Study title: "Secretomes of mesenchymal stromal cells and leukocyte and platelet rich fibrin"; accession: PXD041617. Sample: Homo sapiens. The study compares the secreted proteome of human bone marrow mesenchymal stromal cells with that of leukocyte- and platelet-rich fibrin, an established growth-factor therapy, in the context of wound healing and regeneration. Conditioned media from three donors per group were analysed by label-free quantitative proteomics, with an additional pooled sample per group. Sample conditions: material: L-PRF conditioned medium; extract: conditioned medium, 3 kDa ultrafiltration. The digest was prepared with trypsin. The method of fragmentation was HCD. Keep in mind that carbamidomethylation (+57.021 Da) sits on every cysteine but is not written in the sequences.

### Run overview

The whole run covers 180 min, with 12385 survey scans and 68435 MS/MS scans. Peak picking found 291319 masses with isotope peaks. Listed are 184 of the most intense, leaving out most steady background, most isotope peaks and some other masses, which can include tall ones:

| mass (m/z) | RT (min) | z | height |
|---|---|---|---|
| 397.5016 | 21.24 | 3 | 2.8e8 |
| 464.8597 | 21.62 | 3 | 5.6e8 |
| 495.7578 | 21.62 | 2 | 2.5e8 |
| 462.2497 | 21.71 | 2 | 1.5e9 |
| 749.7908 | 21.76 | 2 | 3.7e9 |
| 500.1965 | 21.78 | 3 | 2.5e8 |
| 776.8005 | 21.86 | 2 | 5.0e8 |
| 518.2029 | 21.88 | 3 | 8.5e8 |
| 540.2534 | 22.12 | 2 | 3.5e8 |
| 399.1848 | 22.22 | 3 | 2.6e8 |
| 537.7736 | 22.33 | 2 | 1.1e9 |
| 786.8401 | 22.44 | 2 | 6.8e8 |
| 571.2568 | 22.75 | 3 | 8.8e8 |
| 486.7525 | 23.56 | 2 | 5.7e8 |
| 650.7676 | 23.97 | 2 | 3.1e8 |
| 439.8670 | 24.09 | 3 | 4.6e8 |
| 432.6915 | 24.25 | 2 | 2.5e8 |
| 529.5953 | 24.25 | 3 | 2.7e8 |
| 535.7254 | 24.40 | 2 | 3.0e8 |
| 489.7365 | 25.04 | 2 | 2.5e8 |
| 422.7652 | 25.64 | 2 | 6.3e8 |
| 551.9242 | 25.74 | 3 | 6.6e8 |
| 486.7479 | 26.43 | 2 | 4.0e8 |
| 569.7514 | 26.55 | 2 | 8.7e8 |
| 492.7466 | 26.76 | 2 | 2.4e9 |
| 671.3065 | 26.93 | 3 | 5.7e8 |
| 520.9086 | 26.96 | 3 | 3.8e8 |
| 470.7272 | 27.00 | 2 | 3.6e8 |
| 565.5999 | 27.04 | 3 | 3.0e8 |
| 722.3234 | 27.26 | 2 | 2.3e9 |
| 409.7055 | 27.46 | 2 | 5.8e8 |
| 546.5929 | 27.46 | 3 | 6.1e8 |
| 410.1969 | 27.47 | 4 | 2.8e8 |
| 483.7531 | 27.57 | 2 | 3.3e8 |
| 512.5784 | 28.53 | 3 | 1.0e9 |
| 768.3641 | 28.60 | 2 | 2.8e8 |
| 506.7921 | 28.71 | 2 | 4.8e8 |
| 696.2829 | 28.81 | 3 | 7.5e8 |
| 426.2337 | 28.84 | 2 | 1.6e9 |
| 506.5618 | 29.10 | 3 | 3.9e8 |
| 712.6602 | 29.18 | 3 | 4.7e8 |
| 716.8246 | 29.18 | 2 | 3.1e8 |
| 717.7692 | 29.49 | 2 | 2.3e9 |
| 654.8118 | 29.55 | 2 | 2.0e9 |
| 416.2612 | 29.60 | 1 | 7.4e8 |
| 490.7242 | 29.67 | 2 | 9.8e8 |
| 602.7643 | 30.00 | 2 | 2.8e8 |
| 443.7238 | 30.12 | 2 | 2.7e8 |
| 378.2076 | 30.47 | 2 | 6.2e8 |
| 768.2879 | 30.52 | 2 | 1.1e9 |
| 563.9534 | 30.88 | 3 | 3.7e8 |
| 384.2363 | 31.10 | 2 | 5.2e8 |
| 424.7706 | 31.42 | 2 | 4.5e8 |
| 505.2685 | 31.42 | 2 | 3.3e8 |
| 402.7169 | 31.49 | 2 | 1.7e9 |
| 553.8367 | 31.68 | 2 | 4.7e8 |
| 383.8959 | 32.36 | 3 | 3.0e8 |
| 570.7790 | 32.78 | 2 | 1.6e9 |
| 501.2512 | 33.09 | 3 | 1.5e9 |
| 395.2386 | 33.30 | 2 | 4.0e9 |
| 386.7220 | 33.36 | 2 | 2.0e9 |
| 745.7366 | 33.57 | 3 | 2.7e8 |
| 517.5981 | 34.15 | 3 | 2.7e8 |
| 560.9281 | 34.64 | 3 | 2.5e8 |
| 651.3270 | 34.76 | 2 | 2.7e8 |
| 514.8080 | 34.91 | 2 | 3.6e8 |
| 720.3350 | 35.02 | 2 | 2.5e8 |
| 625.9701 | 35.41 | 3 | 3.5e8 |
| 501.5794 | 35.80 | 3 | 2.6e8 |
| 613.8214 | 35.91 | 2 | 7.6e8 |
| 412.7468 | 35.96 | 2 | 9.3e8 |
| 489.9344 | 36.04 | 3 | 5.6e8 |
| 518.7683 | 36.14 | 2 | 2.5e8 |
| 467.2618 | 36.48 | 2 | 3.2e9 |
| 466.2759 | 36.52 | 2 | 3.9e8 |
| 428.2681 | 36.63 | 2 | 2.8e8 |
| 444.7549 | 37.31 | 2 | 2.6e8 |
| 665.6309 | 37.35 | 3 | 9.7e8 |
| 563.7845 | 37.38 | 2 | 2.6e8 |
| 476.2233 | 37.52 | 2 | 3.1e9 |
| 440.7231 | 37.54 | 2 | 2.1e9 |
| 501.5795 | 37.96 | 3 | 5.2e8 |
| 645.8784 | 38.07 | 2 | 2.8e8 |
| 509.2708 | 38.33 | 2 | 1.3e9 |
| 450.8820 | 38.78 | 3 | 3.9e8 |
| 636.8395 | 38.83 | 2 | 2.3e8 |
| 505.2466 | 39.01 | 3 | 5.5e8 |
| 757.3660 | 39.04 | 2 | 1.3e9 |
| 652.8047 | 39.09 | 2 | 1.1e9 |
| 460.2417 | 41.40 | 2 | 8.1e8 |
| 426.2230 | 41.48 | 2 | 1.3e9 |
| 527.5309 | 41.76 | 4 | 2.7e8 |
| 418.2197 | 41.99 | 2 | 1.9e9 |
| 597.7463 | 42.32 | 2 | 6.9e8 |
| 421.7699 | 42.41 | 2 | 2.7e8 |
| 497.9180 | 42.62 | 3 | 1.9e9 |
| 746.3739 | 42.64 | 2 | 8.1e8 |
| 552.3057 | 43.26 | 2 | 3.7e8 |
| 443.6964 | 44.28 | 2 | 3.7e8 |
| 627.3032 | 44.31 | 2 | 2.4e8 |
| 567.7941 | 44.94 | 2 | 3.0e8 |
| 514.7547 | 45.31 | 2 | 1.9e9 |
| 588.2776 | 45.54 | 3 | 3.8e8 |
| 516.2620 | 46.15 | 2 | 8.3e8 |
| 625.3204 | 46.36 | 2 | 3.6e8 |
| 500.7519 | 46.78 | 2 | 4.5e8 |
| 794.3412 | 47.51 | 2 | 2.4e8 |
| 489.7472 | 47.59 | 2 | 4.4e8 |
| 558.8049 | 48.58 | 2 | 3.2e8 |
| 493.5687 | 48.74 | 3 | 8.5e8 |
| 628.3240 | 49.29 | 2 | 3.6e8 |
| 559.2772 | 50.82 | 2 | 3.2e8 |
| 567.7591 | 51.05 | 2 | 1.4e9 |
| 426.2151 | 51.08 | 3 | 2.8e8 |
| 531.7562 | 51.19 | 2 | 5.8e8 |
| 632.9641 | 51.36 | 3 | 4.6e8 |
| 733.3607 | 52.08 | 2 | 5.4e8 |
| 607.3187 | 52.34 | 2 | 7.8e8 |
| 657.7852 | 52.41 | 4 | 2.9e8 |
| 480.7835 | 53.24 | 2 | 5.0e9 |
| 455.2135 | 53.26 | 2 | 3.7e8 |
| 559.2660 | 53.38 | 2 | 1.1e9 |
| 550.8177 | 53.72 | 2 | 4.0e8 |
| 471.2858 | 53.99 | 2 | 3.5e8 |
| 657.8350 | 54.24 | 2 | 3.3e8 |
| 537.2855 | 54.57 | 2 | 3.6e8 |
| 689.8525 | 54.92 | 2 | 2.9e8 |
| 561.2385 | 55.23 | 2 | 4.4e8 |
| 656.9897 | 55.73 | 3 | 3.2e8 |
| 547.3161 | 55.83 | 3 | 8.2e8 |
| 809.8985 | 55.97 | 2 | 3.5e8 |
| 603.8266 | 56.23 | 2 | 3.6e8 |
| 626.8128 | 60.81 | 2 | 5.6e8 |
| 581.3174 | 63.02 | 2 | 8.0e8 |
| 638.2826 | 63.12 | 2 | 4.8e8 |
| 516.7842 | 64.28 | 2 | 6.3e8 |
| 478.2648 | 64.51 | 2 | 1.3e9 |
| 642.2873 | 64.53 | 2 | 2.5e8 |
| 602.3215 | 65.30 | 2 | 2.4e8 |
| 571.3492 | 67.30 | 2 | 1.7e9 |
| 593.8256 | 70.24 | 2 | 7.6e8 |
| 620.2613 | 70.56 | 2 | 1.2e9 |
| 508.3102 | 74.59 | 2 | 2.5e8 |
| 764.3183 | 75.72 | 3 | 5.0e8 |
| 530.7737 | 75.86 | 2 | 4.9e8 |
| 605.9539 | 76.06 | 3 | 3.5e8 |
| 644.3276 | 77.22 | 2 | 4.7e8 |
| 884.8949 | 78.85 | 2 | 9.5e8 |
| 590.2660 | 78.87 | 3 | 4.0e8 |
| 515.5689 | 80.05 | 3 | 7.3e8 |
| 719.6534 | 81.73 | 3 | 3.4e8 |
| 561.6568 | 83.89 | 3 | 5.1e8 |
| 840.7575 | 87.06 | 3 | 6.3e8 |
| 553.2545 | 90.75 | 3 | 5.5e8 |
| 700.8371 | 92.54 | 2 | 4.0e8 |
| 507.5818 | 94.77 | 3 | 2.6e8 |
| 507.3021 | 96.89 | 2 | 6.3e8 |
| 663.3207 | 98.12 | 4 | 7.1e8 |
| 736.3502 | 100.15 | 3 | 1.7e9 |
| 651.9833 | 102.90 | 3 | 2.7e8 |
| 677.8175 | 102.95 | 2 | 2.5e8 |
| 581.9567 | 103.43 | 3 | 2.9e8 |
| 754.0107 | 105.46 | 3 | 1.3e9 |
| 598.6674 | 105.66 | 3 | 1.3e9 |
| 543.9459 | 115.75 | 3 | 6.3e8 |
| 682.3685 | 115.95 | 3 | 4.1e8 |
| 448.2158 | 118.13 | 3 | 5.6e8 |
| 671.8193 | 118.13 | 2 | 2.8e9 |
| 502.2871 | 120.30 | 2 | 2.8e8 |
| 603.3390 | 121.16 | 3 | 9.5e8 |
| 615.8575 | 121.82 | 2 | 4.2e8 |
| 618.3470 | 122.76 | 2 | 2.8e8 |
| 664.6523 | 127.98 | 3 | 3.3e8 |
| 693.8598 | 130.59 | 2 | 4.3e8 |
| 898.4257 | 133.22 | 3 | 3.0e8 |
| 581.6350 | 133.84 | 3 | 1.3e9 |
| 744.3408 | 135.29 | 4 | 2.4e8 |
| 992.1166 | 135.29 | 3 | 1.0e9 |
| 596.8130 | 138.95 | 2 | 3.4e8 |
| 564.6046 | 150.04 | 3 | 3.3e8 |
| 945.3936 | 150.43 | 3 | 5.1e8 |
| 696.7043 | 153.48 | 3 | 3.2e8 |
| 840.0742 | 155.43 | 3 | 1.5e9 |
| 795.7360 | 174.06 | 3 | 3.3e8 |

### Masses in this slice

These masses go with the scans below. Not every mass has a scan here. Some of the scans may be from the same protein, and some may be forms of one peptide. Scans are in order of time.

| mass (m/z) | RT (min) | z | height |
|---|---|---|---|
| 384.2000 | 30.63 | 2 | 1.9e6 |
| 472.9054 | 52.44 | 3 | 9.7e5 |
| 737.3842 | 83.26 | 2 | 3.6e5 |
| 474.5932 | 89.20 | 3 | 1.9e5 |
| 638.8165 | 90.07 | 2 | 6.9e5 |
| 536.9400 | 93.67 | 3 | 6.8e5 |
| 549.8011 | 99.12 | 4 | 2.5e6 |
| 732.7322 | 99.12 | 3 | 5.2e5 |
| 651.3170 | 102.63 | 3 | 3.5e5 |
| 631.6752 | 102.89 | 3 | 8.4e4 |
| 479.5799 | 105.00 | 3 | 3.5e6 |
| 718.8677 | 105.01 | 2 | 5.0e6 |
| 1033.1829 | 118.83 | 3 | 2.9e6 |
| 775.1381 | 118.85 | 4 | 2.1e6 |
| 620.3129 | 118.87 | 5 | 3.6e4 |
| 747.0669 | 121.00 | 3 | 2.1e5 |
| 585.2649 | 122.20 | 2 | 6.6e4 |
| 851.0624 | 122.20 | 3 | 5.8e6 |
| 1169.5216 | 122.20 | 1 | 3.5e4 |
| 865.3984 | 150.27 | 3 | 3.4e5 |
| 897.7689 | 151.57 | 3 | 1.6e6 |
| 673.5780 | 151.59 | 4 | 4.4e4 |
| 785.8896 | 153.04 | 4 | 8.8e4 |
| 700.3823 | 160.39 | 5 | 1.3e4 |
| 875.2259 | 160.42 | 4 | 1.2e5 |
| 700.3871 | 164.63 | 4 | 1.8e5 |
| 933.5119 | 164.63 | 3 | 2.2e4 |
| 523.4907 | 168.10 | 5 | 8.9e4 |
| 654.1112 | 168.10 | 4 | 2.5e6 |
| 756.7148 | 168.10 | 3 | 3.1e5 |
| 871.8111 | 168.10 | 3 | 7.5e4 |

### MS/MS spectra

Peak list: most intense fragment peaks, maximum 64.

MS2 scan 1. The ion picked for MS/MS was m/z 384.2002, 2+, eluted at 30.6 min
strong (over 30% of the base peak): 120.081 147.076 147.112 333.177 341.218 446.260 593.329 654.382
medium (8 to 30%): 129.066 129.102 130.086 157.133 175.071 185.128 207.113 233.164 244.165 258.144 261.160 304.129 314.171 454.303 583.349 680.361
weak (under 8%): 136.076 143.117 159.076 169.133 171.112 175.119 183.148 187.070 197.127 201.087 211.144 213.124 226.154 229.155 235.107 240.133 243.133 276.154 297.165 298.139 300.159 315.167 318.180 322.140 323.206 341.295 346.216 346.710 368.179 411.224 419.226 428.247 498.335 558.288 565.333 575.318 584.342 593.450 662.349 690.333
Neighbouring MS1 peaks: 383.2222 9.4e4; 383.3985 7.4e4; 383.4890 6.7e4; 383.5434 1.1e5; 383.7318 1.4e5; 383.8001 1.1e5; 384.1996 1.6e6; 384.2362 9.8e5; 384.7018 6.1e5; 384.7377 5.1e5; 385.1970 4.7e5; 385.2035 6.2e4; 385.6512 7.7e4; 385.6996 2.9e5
Fragment annotation:
y1: 147.11
y2: 276.15
y3: 333.18
y4: 446.26
y5: 593.33
y5^2: 297.17
y6: 680.36
b2: 175.07
b3: 322.14
y1-H2O: 129.10
y1-NH3: 130.09
y2-H2O: 258.14
y3-H2O: 315.17
y4-H2O: 428.25
y5-H2O: 575.32
y6-H2O: 662.35
b3-H2O: 304.13
a2: 147.08
internal-LG-CO: 143.12
internal-GE-CO: 159.08
internal-LG: 171.11
internal-GE: 187.07
internal-SF-CO: 207.11
internal-FL-CO: 233.16
internal-SF: 235.11
internal-FL: 261.16
internal-FLG: 318.18
imm(F): 120.08
Best hit: SSFLGEK
ID confidence: 0.99
Not ruled out: none close
From: Complement C4-B (C4B, P0C0L5)

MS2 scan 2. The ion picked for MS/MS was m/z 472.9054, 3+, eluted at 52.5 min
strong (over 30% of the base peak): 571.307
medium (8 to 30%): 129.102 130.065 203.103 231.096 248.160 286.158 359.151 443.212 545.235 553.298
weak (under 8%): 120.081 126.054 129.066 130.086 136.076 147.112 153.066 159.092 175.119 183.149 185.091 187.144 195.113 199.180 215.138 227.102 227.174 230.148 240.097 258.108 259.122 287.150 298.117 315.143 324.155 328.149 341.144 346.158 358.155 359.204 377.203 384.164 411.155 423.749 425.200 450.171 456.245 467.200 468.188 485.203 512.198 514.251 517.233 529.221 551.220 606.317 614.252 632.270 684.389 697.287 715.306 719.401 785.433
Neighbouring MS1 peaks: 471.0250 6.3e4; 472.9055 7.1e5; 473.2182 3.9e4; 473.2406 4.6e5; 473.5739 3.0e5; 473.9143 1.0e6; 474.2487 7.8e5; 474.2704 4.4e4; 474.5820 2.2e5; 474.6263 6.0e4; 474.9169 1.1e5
Fragment annotation:
y1: 147.11
y2: 248.16
y3: 377.20
y5: 571.31
y5^2: 286.16
y6: 684.39
y7: 785.43
b2: 231.10
b3: 359.15
b4: 545.24
b5: 632.27
y1-H2O: 129.10
y1-NH3: 130.09
y2-H2O: 230.15
y4-H2O: 456.25
y5-H2O: 553.30
b3-H2O: 341.14
b5-H2O: 614.25
b6-H2O: 715.31
a2: 203.10
internal-TL-CO: 187.14
internal-PP: 195.11
internal-TL: 215.14
internal-PE: 227.10
internal-EQ-H2O: 240.10
internal-EQ: 258.11
internal-QW-CO: 287.15
internal-QW: 315.14
internal-PPE: 324.16
internal-PET: 328.15
internal-PPET: 425.20
imm(W): 159.09
Best hit: TEQWSTLPPETK
ID confidence: 0.99
Not ruled out: none close
From: Complement C4-B (C4B, P0C0L5) (or a close relative)

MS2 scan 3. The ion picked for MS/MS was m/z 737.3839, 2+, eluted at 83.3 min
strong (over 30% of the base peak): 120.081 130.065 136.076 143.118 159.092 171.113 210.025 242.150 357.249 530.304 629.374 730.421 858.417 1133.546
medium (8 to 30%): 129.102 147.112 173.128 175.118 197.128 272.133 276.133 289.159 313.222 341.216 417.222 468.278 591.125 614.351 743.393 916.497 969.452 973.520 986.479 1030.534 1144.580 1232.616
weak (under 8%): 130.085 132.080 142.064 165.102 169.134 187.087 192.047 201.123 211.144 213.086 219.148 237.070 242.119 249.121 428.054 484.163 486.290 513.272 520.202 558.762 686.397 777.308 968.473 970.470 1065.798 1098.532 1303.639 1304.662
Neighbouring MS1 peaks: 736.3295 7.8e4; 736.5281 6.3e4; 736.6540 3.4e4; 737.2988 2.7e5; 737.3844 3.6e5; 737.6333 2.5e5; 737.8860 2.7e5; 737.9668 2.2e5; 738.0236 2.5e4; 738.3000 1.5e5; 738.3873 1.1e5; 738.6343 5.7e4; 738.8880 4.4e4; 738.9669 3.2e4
Fragment annotation:
y1: 147.11
y3: 357.25
y4: 486.29
y6: 614.35
y7: 743.39
y8: 858.42
y9: 986.48
y10: 1133.55
y11: 1232.62
y12: 1303.64
b2: 171.11
b3: 242.15
b4: 341.22
y1-H2O: 129.10
y1-NH3: 130.09
y4-H2O: 468.28
y9-H2O: 968.47
y9-NH3: 969.45
y10-NH3^2: 558.76
b10-H2O: 970.47
a2: 143.12
a4: 313.22
internal-PL: 211.14
internal-FQ: 276.13
internal-FQDE: 520.20
imm(F): 120.08
Best hit: GLAVFQDEGAEPLK
ID confidence: 0.99
Not ruled out: none close
From: Complement C4-B (C4B, P0C0L5) (or a close relative)

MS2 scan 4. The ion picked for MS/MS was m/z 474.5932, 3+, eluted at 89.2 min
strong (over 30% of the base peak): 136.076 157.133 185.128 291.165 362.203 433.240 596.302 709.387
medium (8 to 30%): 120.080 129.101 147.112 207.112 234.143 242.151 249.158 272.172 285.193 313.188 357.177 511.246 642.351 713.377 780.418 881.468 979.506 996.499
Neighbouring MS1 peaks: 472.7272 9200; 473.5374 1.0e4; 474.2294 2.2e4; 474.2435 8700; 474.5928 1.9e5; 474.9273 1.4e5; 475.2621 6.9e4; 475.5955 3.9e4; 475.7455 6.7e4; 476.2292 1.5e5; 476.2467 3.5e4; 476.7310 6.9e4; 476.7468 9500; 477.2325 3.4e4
Fragment annotation:
y1: 147.11
y2: 234.14
y3: 291.17
y4: 362.20
y5: 433.24
y6: 596.30
y7: 709.39
y8: 780.42
y9: 881.47
y10: 996.50
b2: 185.13
b3: 242.15
b4: 313.19
b7: 642.35
b8: 713.38
y1-H2O: 129.10
a2: 157.13
a4: 285.19
internal-GALD: 357.18
imm(Y): 136.08
Best hit: ALGALDTALYAAGSK
ID confidence: 0.99
Not ruled out: none close
From: Complement C4-B (C4B, P0C0L5) (or a close relative)

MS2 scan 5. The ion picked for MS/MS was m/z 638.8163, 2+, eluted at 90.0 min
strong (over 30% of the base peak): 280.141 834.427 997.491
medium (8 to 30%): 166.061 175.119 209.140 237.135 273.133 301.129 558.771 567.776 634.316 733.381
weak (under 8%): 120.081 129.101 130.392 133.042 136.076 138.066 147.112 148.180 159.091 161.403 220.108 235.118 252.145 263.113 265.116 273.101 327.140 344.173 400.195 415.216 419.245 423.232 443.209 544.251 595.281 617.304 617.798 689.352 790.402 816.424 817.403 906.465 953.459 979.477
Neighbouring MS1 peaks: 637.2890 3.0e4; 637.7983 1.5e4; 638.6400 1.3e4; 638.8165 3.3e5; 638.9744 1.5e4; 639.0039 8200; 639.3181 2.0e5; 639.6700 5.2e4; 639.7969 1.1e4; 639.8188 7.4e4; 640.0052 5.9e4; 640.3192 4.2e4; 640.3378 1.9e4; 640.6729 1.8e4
Fragment annotation:
y1: 175.12
y4: 634.32
y5: 733.38
y6: 834.43
y7: 997.49
y8^2: 567.78
b2: 280.14
b4: 544.25
y2-NH3: 344.17
y6-H2O: 816.42
y6-NH3: 817.40
y7-H2O: 979.48
y8-H2O^2: 558.77
a2: 252.15
internal-YT: 265.12
internal-HY-CO: 273.13
internal-HY: 301.13
imm(C(cam)): 133.04
imm(Y): 136.08
imm(W): 159.09
Best hit: [+43.0058]-VHYTVCIWR
ID confidence: 0.80
Not ruled out: other (confidence 0.20)
From: Complement C4-B (C4B, P0C0L5) (or a close relative), if the peptide is right

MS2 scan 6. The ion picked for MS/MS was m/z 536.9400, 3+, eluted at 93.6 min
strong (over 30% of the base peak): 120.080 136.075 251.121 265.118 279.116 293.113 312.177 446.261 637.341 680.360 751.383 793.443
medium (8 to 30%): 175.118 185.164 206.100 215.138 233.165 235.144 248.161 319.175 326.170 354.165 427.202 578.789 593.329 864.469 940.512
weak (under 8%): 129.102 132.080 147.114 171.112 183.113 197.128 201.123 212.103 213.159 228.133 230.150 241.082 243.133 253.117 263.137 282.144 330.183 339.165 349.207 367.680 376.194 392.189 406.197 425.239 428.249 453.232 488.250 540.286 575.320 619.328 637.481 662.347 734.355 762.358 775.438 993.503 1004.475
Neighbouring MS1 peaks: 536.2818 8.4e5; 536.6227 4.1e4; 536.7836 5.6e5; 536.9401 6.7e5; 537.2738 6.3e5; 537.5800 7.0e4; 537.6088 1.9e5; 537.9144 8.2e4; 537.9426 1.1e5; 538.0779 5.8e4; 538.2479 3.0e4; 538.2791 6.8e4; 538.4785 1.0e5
Fragment annotation:
y1: 175.12
y2: 312.18
y3: 427.20
y4: 540.29
y5: 637.34
y5^2: 319.18
y6: 751.38
y6^2: 376.19
y7: 864.47
y8: 993.50
y9^2: 578.79
b2: 241.08
b3: 354.17
b4: 453.23
y5-H2O: 619.33
y6-NH3: 734.36
y6-NH3^2: 367.68
y8-H2O^2: 488.25
a3: 326.17
a4: 425.24
internal-YEL: 406.20
imm(Y): 136.08
Best hit: [-18.0106]-EELVYELNPLDHR
ID confidence: 0.75
Not ruled out: other (confidence 0.25)
From: Complement C4-B (C4B, P0C0L5) (or a close relative), if the peptide is right

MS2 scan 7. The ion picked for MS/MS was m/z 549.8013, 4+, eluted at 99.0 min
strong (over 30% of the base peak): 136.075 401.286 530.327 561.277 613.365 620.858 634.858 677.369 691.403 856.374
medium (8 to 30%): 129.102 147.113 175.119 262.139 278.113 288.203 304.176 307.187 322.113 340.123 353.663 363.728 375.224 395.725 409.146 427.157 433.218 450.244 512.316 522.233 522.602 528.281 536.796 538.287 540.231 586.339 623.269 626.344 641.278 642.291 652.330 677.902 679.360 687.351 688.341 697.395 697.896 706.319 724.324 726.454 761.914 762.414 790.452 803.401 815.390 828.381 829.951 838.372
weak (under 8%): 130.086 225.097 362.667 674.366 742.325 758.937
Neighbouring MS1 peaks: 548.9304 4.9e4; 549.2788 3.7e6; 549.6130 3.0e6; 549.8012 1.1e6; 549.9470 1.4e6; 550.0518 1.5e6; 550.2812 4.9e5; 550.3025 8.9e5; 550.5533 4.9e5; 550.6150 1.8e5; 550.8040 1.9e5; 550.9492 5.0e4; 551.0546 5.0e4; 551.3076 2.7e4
Fragment annotation:
y1: 147.11
y2: 262.14
y3: 375.22
y4: 538.29
y5: 652.33
y6: 815.39
y11^2: 697.40
y12^2: 761.91
b2: 304.18
b3: 433.22
b4: 561.28
b5: 674.37
b6: 803.40
b8^2: 536.80
b10^2: 634.86
b11^2: 691.40
b13^2: 829.95
y1-H2O: 129.10
y1-NH3: 130.09
b8-NH3^2: 528.28
b10-NH3^2: 626.34
internal-LELR: 512.32
imm(Y): 136.08
y11^2 isotope: 697.90
y12^2 isotope: 762.41
Best hit: RFEQLELRPVLYNYLDK
ID confidence: 0.99
Not ruled out: none close
From: Complement C4-B (C4B, P0C0L5) (or a close relative)
Looks chimeric with: DSHSLTTNIM[+15.9949]EILR (3+, m/z 549.28): y1 175.12, y2 288.20, b3 340.12, y3 401.29, b4 427.16, y4 530.33, y6 790.45, b8 856.37

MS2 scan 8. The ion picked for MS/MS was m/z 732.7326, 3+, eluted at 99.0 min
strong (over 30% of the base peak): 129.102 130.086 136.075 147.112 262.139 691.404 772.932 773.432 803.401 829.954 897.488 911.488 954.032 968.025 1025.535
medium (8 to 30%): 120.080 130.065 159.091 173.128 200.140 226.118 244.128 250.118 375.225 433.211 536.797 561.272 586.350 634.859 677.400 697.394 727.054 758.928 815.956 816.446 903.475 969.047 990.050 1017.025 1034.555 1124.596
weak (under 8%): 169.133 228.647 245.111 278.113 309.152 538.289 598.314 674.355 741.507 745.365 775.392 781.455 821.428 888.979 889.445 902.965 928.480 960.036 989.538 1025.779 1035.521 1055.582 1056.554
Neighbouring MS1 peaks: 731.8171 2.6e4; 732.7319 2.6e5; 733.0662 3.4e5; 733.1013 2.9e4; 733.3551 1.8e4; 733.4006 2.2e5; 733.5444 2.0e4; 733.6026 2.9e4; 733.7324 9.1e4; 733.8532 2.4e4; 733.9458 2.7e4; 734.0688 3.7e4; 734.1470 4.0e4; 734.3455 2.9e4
The same neutral mass as scan 7, at another charge and at about the same time. Shared peaks include that scan's b10^2, b11^2, b13^2, y1, y2, y3, y4 and y11^2.
Fragment annotation:
y1: 147.11
y2: 262.14
y3: 375.23
y4: 538.29
y7: 928.48
y9: 1124.60
y11^2: 697.39
b4: 561.27
b5: 674.36
b6: 803.40
b8^2: 536.80
b10^2: 634.86
b11^2: 691.40
b12^2: 772.93
b13^2: 829.95
b14^2: 911.49
b15^2: 968.03
b16^2: 1025.54
y1-H2O: 129.10
y1-NH3: 130.09
y2-H2O: 244.13
y2-NH3: 245.11
b13-NH3^2: 821.43
b14-NH3^2: 902.97
b16-NH3^2: 1017.03
precursor-NH3^3: 727.05
internal-YN-CO: 250.12
internal-YN: 278.11
imm(F): 120.08
imm(Y): 136.08
b12^2 isotope: 773.43
Best hit: RFEQLELRPVLYNYLDK
ID confidence: 0.99
Not ruled out: none close
From: Complement C4-B (C4B, P0C0L5) (or a close relative)

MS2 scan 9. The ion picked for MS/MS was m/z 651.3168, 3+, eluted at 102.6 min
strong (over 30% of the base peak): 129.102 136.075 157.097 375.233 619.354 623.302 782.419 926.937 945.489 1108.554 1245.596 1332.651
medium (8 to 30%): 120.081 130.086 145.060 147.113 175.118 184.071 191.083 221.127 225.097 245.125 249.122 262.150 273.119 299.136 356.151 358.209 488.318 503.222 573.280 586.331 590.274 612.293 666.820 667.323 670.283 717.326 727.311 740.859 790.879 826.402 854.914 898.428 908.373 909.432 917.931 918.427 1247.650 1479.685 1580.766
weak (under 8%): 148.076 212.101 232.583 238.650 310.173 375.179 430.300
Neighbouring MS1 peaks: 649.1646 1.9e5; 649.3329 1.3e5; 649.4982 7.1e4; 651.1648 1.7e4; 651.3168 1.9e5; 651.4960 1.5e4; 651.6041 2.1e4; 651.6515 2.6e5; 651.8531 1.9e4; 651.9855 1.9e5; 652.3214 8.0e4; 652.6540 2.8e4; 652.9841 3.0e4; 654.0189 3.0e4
Fragment annotation:
y1: 175.12
y2: 262.15
y3: 375.23
y4: 488.32
y5: 619.35
y6: 782.42
y7: 945.49
y8: 1108.55
y9: 1245.60
y9^2: 623.30
y10: 1332.65
y10^2: 666.82
y11: 1479.69
y12: 1580.77
y12^2: 790.88
y13^2: 826.40
y14^2: 854.91
y15^2: 898.43
y16^2: 926.94
b2: 157.10
y2-NH3: 245.13
y3-NH3: 358.21
y16-H2O^2: 917.93
y16-NH3^2: 918.43
a2: 129.10
internal-GS: 145.06
internal-TF-CO: 221.13
internal-SH: 225.10
internal-TF: 249.12
internal-GSGA: 273.12
imm(F): 120.08
imm(Y): 136.08
y10^2 isotope: 667.32
Best hit: VGSGATFSHYYYMILSR
ID confidence: 0.99
Not ruled out: none close
From: Complement C4-B (C4B, P0C0L5) (or a close relative)

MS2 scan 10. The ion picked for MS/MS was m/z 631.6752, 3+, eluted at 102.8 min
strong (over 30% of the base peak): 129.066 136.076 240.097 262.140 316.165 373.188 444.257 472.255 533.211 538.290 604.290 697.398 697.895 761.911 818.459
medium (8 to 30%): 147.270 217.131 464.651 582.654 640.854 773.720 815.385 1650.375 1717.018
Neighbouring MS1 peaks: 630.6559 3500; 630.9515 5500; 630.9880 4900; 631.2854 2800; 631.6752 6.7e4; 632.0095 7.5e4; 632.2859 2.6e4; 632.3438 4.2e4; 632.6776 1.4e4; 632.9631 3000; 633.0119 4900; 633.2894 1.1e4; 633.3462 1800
Against scan 8, the neutral mass is about 303.17 Da lighter. Shared peaks include that scan's y2, y4 and y11^2.
Fragment annotation:
y2: 262.14
y4: 538.29
y6: 815.39
y10^2: 640.85
y11^2: 697.40
y12^2: 761.91
y13^2: 818.46
b2-H2O: 240.10
imm(Y): 136.08
y11^2 isotope: 697.90
Best hit: EQLELRPVLYNYLDK
ID confidence: 0.99
Not ruled out: none close
From: Complement C4-B (C4B, P0C0L5) (or a close relative)

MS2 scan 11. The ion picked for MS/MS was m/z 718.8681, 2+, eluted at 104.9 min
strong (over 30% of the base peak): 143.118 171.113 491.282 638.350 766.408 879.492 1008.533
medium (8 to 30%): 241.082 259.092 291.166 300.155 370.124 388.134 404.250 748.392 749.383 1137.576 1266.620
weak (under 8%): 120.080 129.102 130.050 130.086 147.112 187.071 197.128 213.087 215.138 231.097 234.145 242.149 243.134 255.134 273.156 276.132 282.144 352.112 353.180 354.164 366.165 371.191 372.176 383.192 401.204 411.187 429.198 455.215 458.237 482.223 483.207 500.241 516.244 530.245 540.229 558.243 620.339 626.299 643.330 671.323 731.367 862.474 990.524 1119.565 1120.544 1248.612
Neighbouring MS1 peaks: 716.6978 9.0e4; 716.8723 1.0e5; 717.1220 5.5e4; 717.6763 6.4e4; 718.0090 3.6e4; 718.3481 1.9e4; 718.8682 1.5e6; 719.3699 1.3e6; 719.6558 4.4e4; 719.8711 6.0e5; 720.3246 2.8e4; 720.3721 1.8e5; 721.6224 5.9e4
Fragment annotation:
y1: 147.11
y2: 234.15
y3: 291.17
y4: 404.25
y5: 491.28
y6: 638.35
y7: 766.41
y8: 879.49
y9: 1008.53
y10: 1137.58
y11: 1266.62
b2: 171.11
b3: 300.16
b4: 429.20
b5: 558.24
b6: 671.32
y1-H2O: 129.10
y1-NH3: 130.09
y3-H2O: 273.16
y6-H2O: 620.34
y7-H2O: 748.39
y7-NH3: 749.38
y8-NH3: 862.47
y9-H2O: 990.52
y10-H2O: 1119.57
y10-NH3: 1120.54
y11-H2O: 1248.61
b3-H2O: 282.14
b4-H2O: 411.19
b5-H2O: 540.23
a2: 143.12
a4: 401.20
a5: 530.25
a6: 643.33
internal-LE-CO: 215.14
internal-EE-CO: 231.10
internal-EE-H2O: 241.08
internal-LQ: 242.15
internal-LE: 243.13
internal-EE: 259.09
internal-QF: 276.13
internal-ELQ-H2O: 353.18
internal-LEE-H2O: 354.16
internal-EEE-H2O: 370.12
internal-ELQ: 371.19
internal-LEE: 372.18
internal-EEE: 388.13
imm(F): 120.08
Best hit: GLEEELQFSLGSK
ID confidence: 0.99
Not ruled out: none close
From: Complement C4-B (C4B, P0C0L5) (or a close relative)

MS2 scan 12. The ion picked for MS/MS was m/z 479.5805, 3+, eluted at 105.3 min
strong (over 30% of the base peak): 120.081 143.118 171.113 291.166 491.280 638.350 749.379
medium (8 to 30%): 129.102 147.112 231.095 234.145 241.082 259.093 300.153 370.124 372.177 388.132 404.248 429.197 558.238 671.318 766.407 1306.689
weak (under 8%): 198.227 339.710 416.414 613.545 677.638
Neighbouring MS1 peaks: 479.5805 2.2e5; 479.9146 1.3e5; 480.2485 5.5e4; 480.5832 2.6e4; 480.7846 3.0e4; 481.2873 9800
The same neutral mass as scan 11, in a different charge state and at about the same time. The peaks in common include scan 11's b6, y1, y2, y3, y4, y5, y6 and y7.
Fragment annotation:
y1: 147.11
y2: 234.15
y3: 291.17
y4: 404.25
y5: 491.28
y6: 638.35
y7: 766.41
b2: 171.11
b3: 300.15
b4: 429.20
b5: 558.24
b6: 671.32
y1-H2O: 129.10
y7-NH3: 749.38
a2: 143.12
internal-EE-CO: 231.10
internal-EE-H2O: 241.08
internal-EE: 259.09
internal-EEE-H2O: 370.12
internal-LEE: 372.18
internal-EEE: 388.13
imm(F): 120.08
Best hit: GLEEELQFSLGSK
ID confidence: 0.99
Not ruled out: none close
From: Complement C4-B (C4B, P0C0L5) (or a close relative)

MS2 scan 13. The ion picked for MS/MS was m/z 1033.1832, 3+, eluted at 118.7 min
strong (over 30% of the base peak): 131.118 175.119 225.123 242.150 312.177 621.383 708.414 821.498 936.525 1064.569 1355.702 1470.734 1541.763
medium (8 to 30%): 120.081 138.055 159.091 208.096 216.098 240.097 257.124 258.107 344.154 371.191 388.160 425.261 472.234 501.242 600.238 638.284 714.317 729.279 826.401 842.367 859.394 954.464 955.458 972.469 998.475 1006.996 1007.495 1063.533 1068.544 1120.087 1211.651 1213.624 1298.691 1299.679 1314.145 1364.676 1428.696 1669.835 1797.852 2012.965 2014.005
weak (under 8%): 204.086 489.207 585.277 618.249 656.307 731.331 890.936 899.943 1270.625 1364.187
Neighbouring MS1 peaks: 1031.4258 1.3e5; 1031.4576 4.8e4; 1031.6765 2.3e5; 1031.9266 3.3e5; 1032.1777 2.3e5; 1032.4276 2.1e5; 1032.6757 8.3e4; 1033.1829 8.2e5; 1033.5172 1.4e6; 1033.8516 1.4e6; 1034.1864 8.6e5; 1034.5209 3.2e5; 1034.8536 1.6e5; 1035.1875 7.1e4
Fragment annotation:
y1: 175.12
y2: 312.18
y3: 425.26
y5: 621.38
y6: 708.41
y7: 821.50
y8: 936.53
y10: 1211.65
y11: 1298.69
y12: 1355.70
y13: 1470.73
y14: 1541.76
y15: 1669.84
y18: 2012.97
y18^2: 1007.00
y19^2: 1063.53
y20^2: 1120.09
y24^2: 1364.19
b2: 242.15
b3: 371.19
b4: 472.23
b7: 859.39
b8: 972.47
b12: 1428.70
y16-NH3^2: 890.94
y18-NH3^2: 998.48
b2-NH3: 225.12
b7-NH3: 842.37
b8-H2O: 954.46
b8-NH3: 955.46
b9-NH3: 1068.54
internal-SQ: 216.10
internal-QE-H2O: 240.10
internal-QQ: 257.12
internal-QE: 258.11
internal-SQQ: 344.15
internal-SNW: 388.16
internal-TSNW: 489.21
internal-SNWL: 501.24
imm(F): 120.08
imm(W): 159.09
y18^2 isotope: 1007.50
Best hit: LQETSNWLLSQQQADGSFQDLSPVIHR
ID confidence: 0.99
Not ruled out: none close
From: Complement C4-B (C4B, P0C0L5)

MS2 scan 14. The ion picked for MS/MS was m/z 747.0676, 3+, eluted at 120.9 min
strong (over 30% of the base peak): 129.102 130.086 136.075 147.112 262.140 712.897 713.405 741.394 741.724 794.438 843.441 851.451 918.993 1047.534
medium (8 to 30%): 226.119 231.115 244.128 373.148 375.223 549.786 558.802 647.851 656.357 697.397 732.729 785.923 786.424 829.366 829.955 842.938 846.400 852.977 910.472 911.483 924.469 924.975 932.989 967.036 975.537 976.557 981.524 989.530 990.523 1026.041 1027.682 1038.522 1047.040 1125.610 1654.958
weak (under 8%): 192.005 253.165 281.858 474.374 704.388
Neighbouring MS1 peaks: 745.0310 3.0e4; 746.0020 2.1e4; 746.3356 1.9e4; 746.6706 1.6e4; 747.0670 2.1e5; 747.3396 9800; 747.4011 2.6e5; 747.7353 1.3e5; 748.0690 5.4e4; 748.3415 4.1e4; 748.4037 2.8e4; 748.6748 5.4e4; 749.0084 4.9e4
Fragment annotation:
y1: 147.11
y2: 262.14
y3: 375.22
y11^2: 697.40
b6: 846.40
b10^2: 656.36
b11^2: 712.90
b12^2: 794.44
b13^2: 851.45
b14^2: 932.99
b15^2: 989.53
b16^2: 1047.04
y1-H2O: 129.10
y1-NH3: 130.09
y2-H2O: 244.13
y7-H2O: 910.47
b8-NH3^2: 549.79
b10-NH3^2: 647.85
b11-NH3^2: 704.39
b12-NH3^2: 785.92
b13-NH3^2: 842.94
b14-NH3^2: 924.47
b16-NH3^2: 1038.52
precursor-NH3^3: 741.39
imm(Y): 136.08
precursor-NH3^3 isotope: 741.72
b12-NH3^2 isotope: 786.42
b13-NH3^2 isotope: 843.44
y7-H2O isotope: 911.48
b14-NH3^2 isotope: 924.98
b16^2 isotope: 1047.53
Best hit: [+43.0058]-RFEQLELRPVLYNYLDK
ID confidence: 0.30
Not ruled out: other (confidence 0.70)
From: Complement C4-B (C4B, P0C0L5) (or a close relative), if the peptide is right

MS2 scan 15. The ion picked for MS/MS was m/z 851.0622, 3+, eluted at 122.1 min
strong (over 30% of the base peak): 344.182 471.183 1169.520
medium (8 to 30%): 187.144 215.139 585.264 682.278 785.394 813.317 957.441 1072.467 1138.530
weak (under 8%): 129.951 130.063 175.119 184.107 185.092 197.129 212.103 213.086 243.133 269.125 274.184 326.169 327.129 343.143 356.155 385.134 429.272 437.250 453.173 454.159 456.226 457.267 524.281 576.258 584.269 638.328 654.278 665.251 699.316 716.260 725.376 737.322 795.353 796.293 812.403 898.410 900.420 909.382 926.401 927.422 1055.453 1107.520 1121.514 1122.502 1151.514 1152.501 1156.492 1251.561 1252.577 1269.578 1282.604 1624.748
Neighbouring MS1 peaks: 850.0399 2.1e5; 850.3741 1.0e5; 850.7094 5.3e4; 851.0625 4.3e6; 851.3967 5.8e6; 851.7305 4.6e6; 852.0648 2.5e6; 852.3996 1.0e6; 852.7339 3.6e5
Fragment annotation:
y1: 175.12
y2: 274.18
y3: 437.25
y4: 524.28
y5: 638.33
y6: 785.39
y7: 900.42
y8: 957.44
y9: 1072.47
y10: 1169.52
y10^2: 585.26
y11: 1282.60
y14: 1624.75
b2: 215.14
b3: 344.18
b4: 457.27
b7: 725.38
b11: 1138.53
b12: 1269.58
y10-H2O: 1151.51
y10-NH3: 1152.50
y10-H2O^2: 576.26
b2-H2O: 197.13
b3-H2O: 326.17
b11-NH3: 1121.51
b12-H2O: 1251.56
a2: 187.14
a4: 429.27
internal-PN-CO: 184.11
internal-DP-CO: 185.09
internal-PN: 212.10
internal-DP: 213.09
internal-LE: 243.13
internal-PGN: 269.13
internal-DPN: 327.13
internal-PNM: 343.14
internal-PGNS: 356.16
internal-PDGD: 385.13
internal-PNMI: 456.23
internal-PGNSD: 471.18
Best hit: TLEIPGNSDPNMIPDGDFNSYVR
ID confidence: 0.99
Not ruled out: none close
From: Complement C4-B (C4B, P0C0L5) (or a close relative)

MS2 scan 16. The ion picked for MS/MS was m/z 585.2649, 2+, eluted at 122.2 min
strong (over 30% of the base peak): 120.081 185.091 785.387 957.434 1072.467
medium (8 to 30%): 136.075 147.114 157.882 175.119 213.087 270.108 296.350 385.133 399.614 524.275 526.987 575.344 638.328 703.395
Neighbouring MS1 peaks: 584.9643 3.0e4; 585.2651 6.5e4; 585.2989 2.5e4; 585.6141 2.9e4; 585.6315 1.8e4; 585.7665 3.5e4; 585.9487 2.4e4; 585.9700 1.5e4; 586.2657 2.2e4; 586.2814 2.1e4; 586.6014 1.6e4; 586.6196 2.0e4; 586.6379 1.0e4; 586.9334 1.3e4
Relative to scan 15, the neutral mass is about 1381.65 Da lighter. The two peak together, so the shorter may have broken off the longer in the ion source. The peaks in common include that scan's y1, y4, y5, y6, y8 and y9.
Fragment annotation:
y1: 175.12
y4: 524.28
y5: 638.33
y6: 785.39
y8: 957.43
y9: 1072.47
b2: 213.09
b3: 270.11
b4: 385.13
a2: 185.09
imm(F): 120.08
imm(Y): 136.08
Best hit: PDGDFNSYVR
ID confidence: 0.99
Not ruled out: none close
From: Complement C4-B (C4B, P0C0L5) (or a close relative)

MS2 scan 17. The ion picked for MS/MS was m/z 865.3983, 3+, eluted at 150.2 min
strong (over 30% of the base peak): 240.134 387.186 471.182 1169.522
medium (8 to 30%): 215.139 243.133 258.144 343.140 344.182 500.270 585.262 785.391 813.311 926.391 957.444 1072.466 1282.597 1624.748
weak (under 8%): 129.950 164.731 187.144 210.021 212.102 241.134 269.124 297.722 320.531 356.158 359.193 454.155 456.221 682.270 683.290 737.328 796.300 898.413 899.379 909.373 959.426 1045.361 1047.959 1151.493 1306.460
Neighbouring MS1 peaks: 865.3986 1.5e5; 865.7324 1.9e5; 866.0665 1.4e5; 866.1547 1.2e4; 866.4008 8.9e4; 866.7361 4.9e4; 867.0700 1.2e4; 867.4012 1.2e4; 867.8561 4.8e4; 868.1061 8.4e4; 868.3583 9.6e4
Fragment annotation:
y6: 785.39
y8: 957.44
y9: 1072.47
y10: 1169.52
y10^2: 585.26
y11: 1282.60
y14: 1624.75
y19^2: 1047.96
b2: 258.14
b3: 387.19
b4: 500.27
b2-H2O: 240.13
a3: 359.19
internal-PN: 212.10
internal-LE-CO: 215.14
internal-LE: 243.13
internal-PGN: 269.12
internal-PNM: 343.14
internal-PGNS: 356.16
internal-PGNSD: 471.18
Best hit: [+43.0058]-TLEIPGNSDPNMIPDGDFNSYVR
ID confidence: 0.40
Not ruled out: other (confidence 0.60)
From: Complement C4-B (C4B, P0C0L5) (or a close relative), if the peptide is right

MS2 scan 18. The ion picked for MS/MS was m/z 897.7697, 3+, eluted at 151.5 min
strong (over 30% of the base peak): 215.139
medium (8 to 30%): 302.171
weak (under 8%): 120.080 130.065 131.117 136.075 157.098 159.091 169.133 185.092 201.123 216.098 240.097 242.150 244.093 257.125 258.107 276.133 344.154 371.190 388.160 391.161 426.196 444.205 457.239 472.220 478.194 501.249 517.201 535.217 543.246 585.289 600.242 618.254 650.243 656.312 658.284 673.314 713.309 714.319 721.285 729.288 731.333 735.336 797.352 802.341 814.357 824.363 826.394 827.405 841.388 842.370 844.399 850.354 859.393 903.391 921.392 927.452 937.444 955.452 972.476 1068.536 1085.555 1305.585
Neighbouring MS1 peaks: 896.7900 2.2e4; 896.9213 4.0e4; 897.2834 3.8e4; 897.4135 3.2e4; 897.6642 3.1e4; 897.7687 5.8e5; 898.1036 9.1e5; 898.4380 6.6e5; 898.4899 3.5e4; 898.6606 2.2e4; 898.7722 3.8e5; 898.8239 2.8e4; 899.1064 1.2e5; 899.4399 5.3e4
Compared with scan 13, the neutral mass is about 406.24 Da lighter. Shared peaks include that scan's b2, b3, b7 and b8. Shifted by that mass: that scan's y5 to 215.14 (y2 here), y6 to 302.17 (y3 here).
Fragment annotation:
y2: 215.14
y3: 302.17
b2: 242.15
b3: 371.19
b6: 673.31
b7: 859.39
b8: 972.48
b9: 1085.56
b7-H2O: 841.39
b7-NH3: 842.37
b8-NH3: 955.45
b9-NH3: 1068.54
internal-SP-CO: 157.10
internal-SP: 185.09
internal-LS: 201.12
internal-SQ: 216.10
internal-QE-H2O: 240.10
internal-QD: 244.09
internal-QQ: 257.13
internal-QE: 258.11
internal-FQ: 276.13
internal-SQQ: 344.15
internal-SNW: 388.16
internal-FQD: 391.16
internal-QDLS: 444.21
internal-LSQQ: 457.24
internal-SFQD: 478.19
imm(F): 120.08
imm(W): 159.09
Best hit: LQETSNWLLSQQQADGSFQDLSPV
ID confidence: 0.90
Not ruled out: none close
From: Complement C4-B (C4B, P0C0L5)

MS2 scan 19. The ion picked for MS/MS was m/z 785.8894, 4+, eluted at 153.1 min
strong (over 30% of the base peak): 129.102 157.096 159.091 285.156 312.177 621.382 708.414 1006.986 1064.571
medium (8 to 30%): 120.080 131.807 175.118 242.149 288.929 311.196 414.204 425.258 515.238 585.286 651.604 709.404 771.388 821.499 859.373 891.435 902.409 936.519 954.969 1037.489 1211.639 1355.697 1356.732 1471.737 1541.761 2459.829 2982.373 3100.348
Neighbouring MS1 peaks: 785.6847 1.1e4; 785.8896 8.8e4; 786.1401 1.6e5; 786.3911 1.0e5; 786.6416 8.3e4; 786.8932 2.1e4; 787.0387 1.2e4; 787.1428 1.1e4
Relative to scan 13, this peptide measures about 43.00 Da heavier. Shared peaks include that scan's y5, y6, y7, y8, y10, y12, y14 and y18^2. Moved by the same mass: scan 13's b2 to 285.16, b4 to 515.24, b7 to 902.41.
Fragment annotation:
y1: 175.12
y2: 312.18
y3: 425.26
y5: 621.38
y5^2: 311.20
y6: 708.41
y7: 821.50
y8: 936.52
y9: 1064.57
y10: 1211.64
y12: 1355.70
y14: 1541.76
y14^2: 771.39
y18^2: 1006.99
b1: 157.10
b2: 285.16
b3: 414.20
b4: 515.24
b7: 902.41
b12: 1471.74
y17-NH3^2: 954.97
a1: 129.10
imm(F): 120.08
imm(W): 159.09
Best hit: [+43.0058]-LQETSNWLLSQQQADGSFQDLSPVIHR
ID confidence: 0.90
Not ruled out: none close
From: Complement C4-B (C4B, P0C0L5)

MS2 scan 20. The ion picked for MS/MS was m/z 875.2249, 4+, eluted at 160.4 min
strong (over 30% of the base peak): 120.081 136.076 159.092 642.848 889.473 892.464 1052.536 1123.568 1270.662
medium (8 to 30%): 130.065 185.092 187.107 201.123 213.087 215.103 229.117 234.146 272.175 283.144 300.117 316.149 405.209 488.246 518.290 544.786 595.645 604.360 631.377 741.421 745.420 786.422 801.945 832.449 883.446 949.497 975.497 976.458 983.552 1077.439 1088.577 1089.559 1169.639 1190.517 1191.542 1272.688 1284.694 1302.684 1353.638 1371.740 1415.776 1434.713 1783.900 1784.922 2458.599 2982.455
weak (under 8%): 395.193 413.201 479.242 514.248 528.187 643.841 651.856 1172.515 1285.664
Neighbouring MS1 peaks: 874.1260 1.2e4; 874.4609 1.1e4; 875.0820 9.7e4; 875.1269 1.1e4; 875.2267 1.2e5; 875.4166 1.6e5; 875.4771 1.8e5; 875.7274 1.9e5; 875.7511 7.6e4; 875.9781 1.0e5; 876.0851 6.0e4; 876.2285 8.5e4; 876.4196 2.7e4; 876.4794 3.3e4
Fragment annotation:
y2: 234.15
y6: 604.36
y7: 741.42
y9: 983.55
y10: 1169.64
y11: 1270.66
y12: 1371.74
y14^2: 786.42
y16: 1783.90
y16^2: 892.46
b2: 229.12
b8: 975.50
b8^2: 488.25
b9: 1088.58
b9^2: 544.79
b11: 1302.68
b11^2: 651.86
b12: 1415.78
y16-H2O^2: 883.45
b8-H2O^2: 479.24
b11-H2O: 1284.69
b11-NH3: 1285.66
b11-H2O^2: 642.85
a2: 201.12
internal-PD-CO: 185.09
internal-PD: 213.09
internal-PDS: 300.12
internal-LPDS: 413.20
internal-PDSLT: 514.25
imm(F): 120.08
imm(W): 159.09
Best hit: VETVDRFQILTLWLPDSLTTWEIHGLSLSK
ID confidence: 0.90
Not ruled out: none close
From: Complement C4-B (C4B, P0C0L5) (or a close relative)
Looks chimeric with: DVTGPDEESFLYFAYGSNLLTER (3+, m/z 875.08): b2 215.10, b3 316.15, y3 405.21, y4 518.29, y5 631.38, y6 745.42, y7 832.45, y8 889.47, y9 1052.54, b10 1077.44, y10 1123.57, b11 1190.52

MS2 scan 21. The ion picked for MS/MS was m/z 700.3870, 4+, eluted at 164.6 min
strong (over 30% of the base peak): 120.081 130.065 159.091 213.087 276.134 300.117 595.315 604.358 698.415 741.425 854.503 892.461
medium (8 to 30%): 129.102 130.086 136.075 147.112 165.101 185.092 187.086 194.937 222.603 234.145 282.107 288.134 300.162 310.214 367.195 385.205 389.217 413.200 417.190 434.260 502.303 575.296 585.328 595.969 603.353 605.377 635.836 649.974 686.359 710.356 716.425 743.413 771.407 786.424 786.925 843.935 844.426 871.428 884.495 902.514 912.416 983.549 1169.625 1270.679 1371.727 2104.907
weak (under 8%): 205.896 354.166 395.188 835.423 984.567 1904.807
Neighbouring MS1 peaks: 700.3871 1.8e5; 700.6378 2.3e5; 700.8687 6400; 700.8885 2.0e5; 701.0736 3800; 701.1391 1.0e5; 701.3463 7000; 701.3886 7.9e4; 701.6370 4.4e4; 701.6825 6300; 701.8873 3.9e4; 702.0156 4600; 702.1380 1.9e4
Relative to scan 20, this peptide measures about 699.35 Da lighter. The peaks in common include that scan's y6, y7, y9, y10, y11, y12, y14^2 and y16^2. Shifted by that mass: scan 20's b9 to 389.22 (b3 here), b12 to 716.43 (b6 here).
Fragment annotation:
y1: 147.11
y2: 234.15
y4: 434.26
y6: 604.36
y7: 741.43
y8: 854.50
y9: 983.55
y10: 1169.63
y10^2: 585.33
y11: 1270.68
y11^2: 635.84
y12: 1371.73
y12^2: 686.36
y14^2: 786.42
y15^2: 843.94
y16^2: 892.46
y16^3: 595.32
y23^3: 884.50
b2: 276.13
b3: 389.22
b4: 502.30
b5: 603.35
b6: 716.43
b7: 902.51
y1-H2O: 129.10
y1-NH3: 130.09
y15-NH3^2: 835.42
b6-H2O: 698.42
internal-PD-CO: 185.09
internal-PD: 213.09
internal-PDS-H2O: 282.11
internal-TW: 288.13
internal-PDS: 300.12
internal-LPDS: 413.20
imm(F): 120.08
imm(W): 159.09
y14^2 isotope: 786.93
Best hit: FQILTLWLPDSLTTWEIHGLSLSK
ID confidence: 0.99
Not ruled out: none close
From: Complement C4-B (C4B, P0C0L5) (or a close relative)

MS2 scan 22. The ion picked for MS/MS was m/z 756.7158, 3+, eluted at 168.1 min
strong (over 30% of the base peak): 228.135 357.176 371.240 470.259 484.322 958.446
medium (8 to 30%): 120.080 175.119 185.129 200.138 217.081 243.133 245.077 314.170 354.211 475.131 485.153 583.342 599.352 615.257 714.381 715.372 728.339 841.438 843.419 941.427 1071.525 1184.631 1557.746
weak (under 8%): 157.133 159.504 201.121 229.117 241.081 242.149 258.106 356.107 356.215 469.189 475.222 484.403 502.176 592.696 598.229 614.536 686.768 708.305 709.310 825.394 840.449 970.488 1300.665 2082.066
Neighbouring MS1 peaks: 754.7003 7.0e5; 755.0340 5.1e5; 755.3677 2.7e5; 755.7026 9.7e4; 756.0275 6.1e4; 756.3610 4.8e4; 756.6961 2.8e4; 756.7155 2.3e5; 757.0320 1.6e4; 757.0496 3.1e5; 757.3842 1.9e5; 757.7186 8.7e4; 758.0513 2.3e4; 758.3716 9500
Fragment annotation:
y1: 175.12
y3: 371.24
y4: 484.32
y5: 599.35
y6: 714.38
y7: 843.42
y8: 958.45
y9: 1071.53
y10: 1184.63
y13: 1557.75
b2: 228.14
b3: 357.18
b4: 470.26
b5: 583.34
b7: 840.45
y3-NH3: 354.21
y7-H2O: 825.39
y8-NH3: 941.43
a2: 200.14
internal-DL-CO: 201.12
internal-ED-CO: 217.08
internal-DL: 229.12
internal-LQ: 242.15
internal-LE: 243.13
internal-ED: 245.08
internal-QE: 258.11
internal-LEI: 356.22
internal-DEDD: 475.13
internal-QEED: 502.18
Best hit: [+43.0058]-ALEILQEEDLIDEDDIPVR
ID confidence: 0.90
Not ruled out: none close
From: Complement C4-B (C4B, P0C0L5) (or a close relative)

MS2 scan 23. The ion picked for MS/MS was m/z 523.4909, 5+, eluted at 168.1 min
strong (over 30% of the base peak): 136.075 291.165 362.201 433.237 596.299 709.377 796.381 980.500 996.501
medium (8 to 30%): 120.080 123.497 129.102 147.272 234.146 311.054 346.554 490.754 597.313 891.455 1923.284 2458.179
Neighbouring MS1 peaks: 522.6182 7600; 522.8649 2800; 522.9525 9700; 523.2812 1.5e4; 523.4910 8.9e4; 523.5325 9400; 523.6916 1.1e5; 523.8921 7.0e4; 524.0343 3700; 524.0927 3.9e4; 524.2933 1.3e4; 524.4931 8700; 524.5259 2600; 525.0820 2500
Relative to scan 4, this peptide measures about 1191.66 Da heavier. The peaks in common include scan 4's y2, y3, y4, y5, y6, y7 and y10.
Fragment annotation:
y2: 234.15
y3: 291.17
y4: 362.20
y5: 433.24
y6: 596.30
y7: 709.38
y10: 996.50
b7: 796.38
b9: 980.50
b9^2: 490.75
y1-H2O: 129.10
b8-H2O: 891.46
imm(Y): 136.08
Best hit: LHLETDSLALVALGALDTALYAAGSK
ID confidence: 0.90
Not ruled out: none close
From: Complement C4-B (C4B, P0C0L5) (or a close relative)

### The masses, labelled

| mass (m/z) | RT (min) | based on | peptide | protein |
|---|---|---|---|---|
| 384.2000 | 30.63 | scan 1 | SSFLGEK | C4B |
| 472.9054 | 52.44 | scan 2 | TEQWSTLPPETK | C4B (or a close relative) |
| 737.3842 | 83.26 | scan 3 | GLAVFQDEGAEPLK | C4B (or a close relative) |
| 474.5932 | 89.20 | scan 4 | ALGALDTALYAAGSK | C4B (or a close relative) |
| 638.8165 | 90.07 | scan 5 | [+43.0058]-VHYTVCIWR (uncertain) | C4B (or a close relative), if the peptide is right |
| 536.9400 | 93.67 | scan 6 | [-18.0106]-EELVYELNPLDHR (uncertain) | C4B (or a close relative), if the peptide is right |
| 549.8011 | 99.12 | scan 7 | RFEQLELRPVLYNYLDK | C4B (or a close relative) |
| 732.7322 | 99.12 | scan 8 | RFEQLELRPVLYNYLDK | C4B (or a close relative) |
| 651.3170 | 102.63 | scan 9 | VGSGATFSHYYYMILSR | C4B (or a close relative) |
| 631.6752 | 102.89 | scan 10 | EQLELRPVLYNYLDK | C4B (or a close relative) |
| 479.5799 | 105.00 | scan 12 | GLEEELQFSLGSK | C4B (or a close relative) |
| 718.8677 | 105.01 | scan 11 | GLEEELQFSLGSK | C4B (or a close relative) |
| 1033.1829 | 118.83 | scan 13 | LQETSNWLLSQQQADGSFQDLSPVIHR | C4B |
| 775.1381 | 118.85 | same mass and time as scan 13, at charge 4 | LQETSNWLLSQQQADGSFQDLSPVIHR | C4B |
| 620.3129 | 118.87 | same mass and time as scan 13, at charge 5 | LQETSNWLLSQQQADGSFQDLSPVIHR | C4B |
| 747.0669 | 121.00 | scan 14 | [+43.0058]-RFEQLELRPVLYNYLDK (only a guess) | C4B (or a close relative), if the peptide is right |
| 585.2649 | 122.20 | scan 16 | PDGDFNSYVR | C4B (or a close relative) |
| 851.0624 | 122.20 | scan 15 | TLEIPGNSDPNMIPDGDFNSYVR | C4B (or a close relative) |
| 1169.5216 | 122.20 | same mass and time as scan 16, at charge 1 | PDGDFNSYVR | C4B (or a close relative) |
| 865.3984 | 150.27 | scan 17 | [+43.0058]-TLEIPGNSDPNMIPDGDFNSYVR (only a guess) | C4B (or a close relative), if the peptide is right |
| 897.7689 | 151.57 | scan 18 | LQETSNWLLSQQQADGSFQDLSPV | C4B |
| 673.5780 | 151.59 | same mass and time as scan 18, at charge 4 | LQETSNWLLSQQQADGSFQDLSPV | C4B |
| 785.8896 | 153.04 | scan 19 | [+43.0058]-LQETSNWLLSQQQADGSFQDLSPVIHR | C4B |
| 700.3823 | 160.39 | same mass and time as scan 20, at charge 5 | VETVDRFQILTLWLPDSLTTWEIHGLSLSK | C4B (or a close relative) |
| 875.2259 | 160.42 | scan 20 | VETVDRFQILTLWLPDSLTTWEIHGLSLSK | C4B (or a close relative) |
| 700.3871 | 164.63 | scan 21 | FQILTLWLPDSLTTWEIHGLSLSK | C4B (or a close relative) |
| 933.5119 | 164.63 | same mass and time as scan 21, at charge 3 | FQILTLWLPDSLTTWEIHGLSLSK | C4B (or a close relative) |
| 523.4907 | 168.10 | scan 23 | LHLETDSLALVALGALDTALYAAGSK | C4B (or a close relative) |
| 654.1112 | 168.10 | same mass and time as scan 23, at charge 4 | LHLETDSLALVALGALDTALYAAGSK | C4B (or a close relative) |
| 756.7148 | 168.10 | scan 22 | [+43.0058]-ALEILQEEDLIDEDDIPVR | C4B (or a close relative) |
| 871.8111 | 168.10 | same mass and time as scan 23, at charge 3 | LHLETDSLALVALGALDTALYAAGSK | C4B (or a close relative) |

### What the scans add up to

- Scans 1, 2, 3, 4, 7, 8, 9, 10, 11, 12, 13, 15, 16, 18, 19, 20, 21, 22 and 23: 16 peptides of Complement C4-B (C4B, P0C0L5). These scans cover residues 496-512, 589-614, 757-775, 786-815, 845-861, 957-979, 1031-1042, 1100-1126, 1152-1165, 1176-1182 and 1353-1365 of its 1744 residues. 13 of the peptides could also come from a close relative. Scans 5, 6, 14 and 17 may belong here too.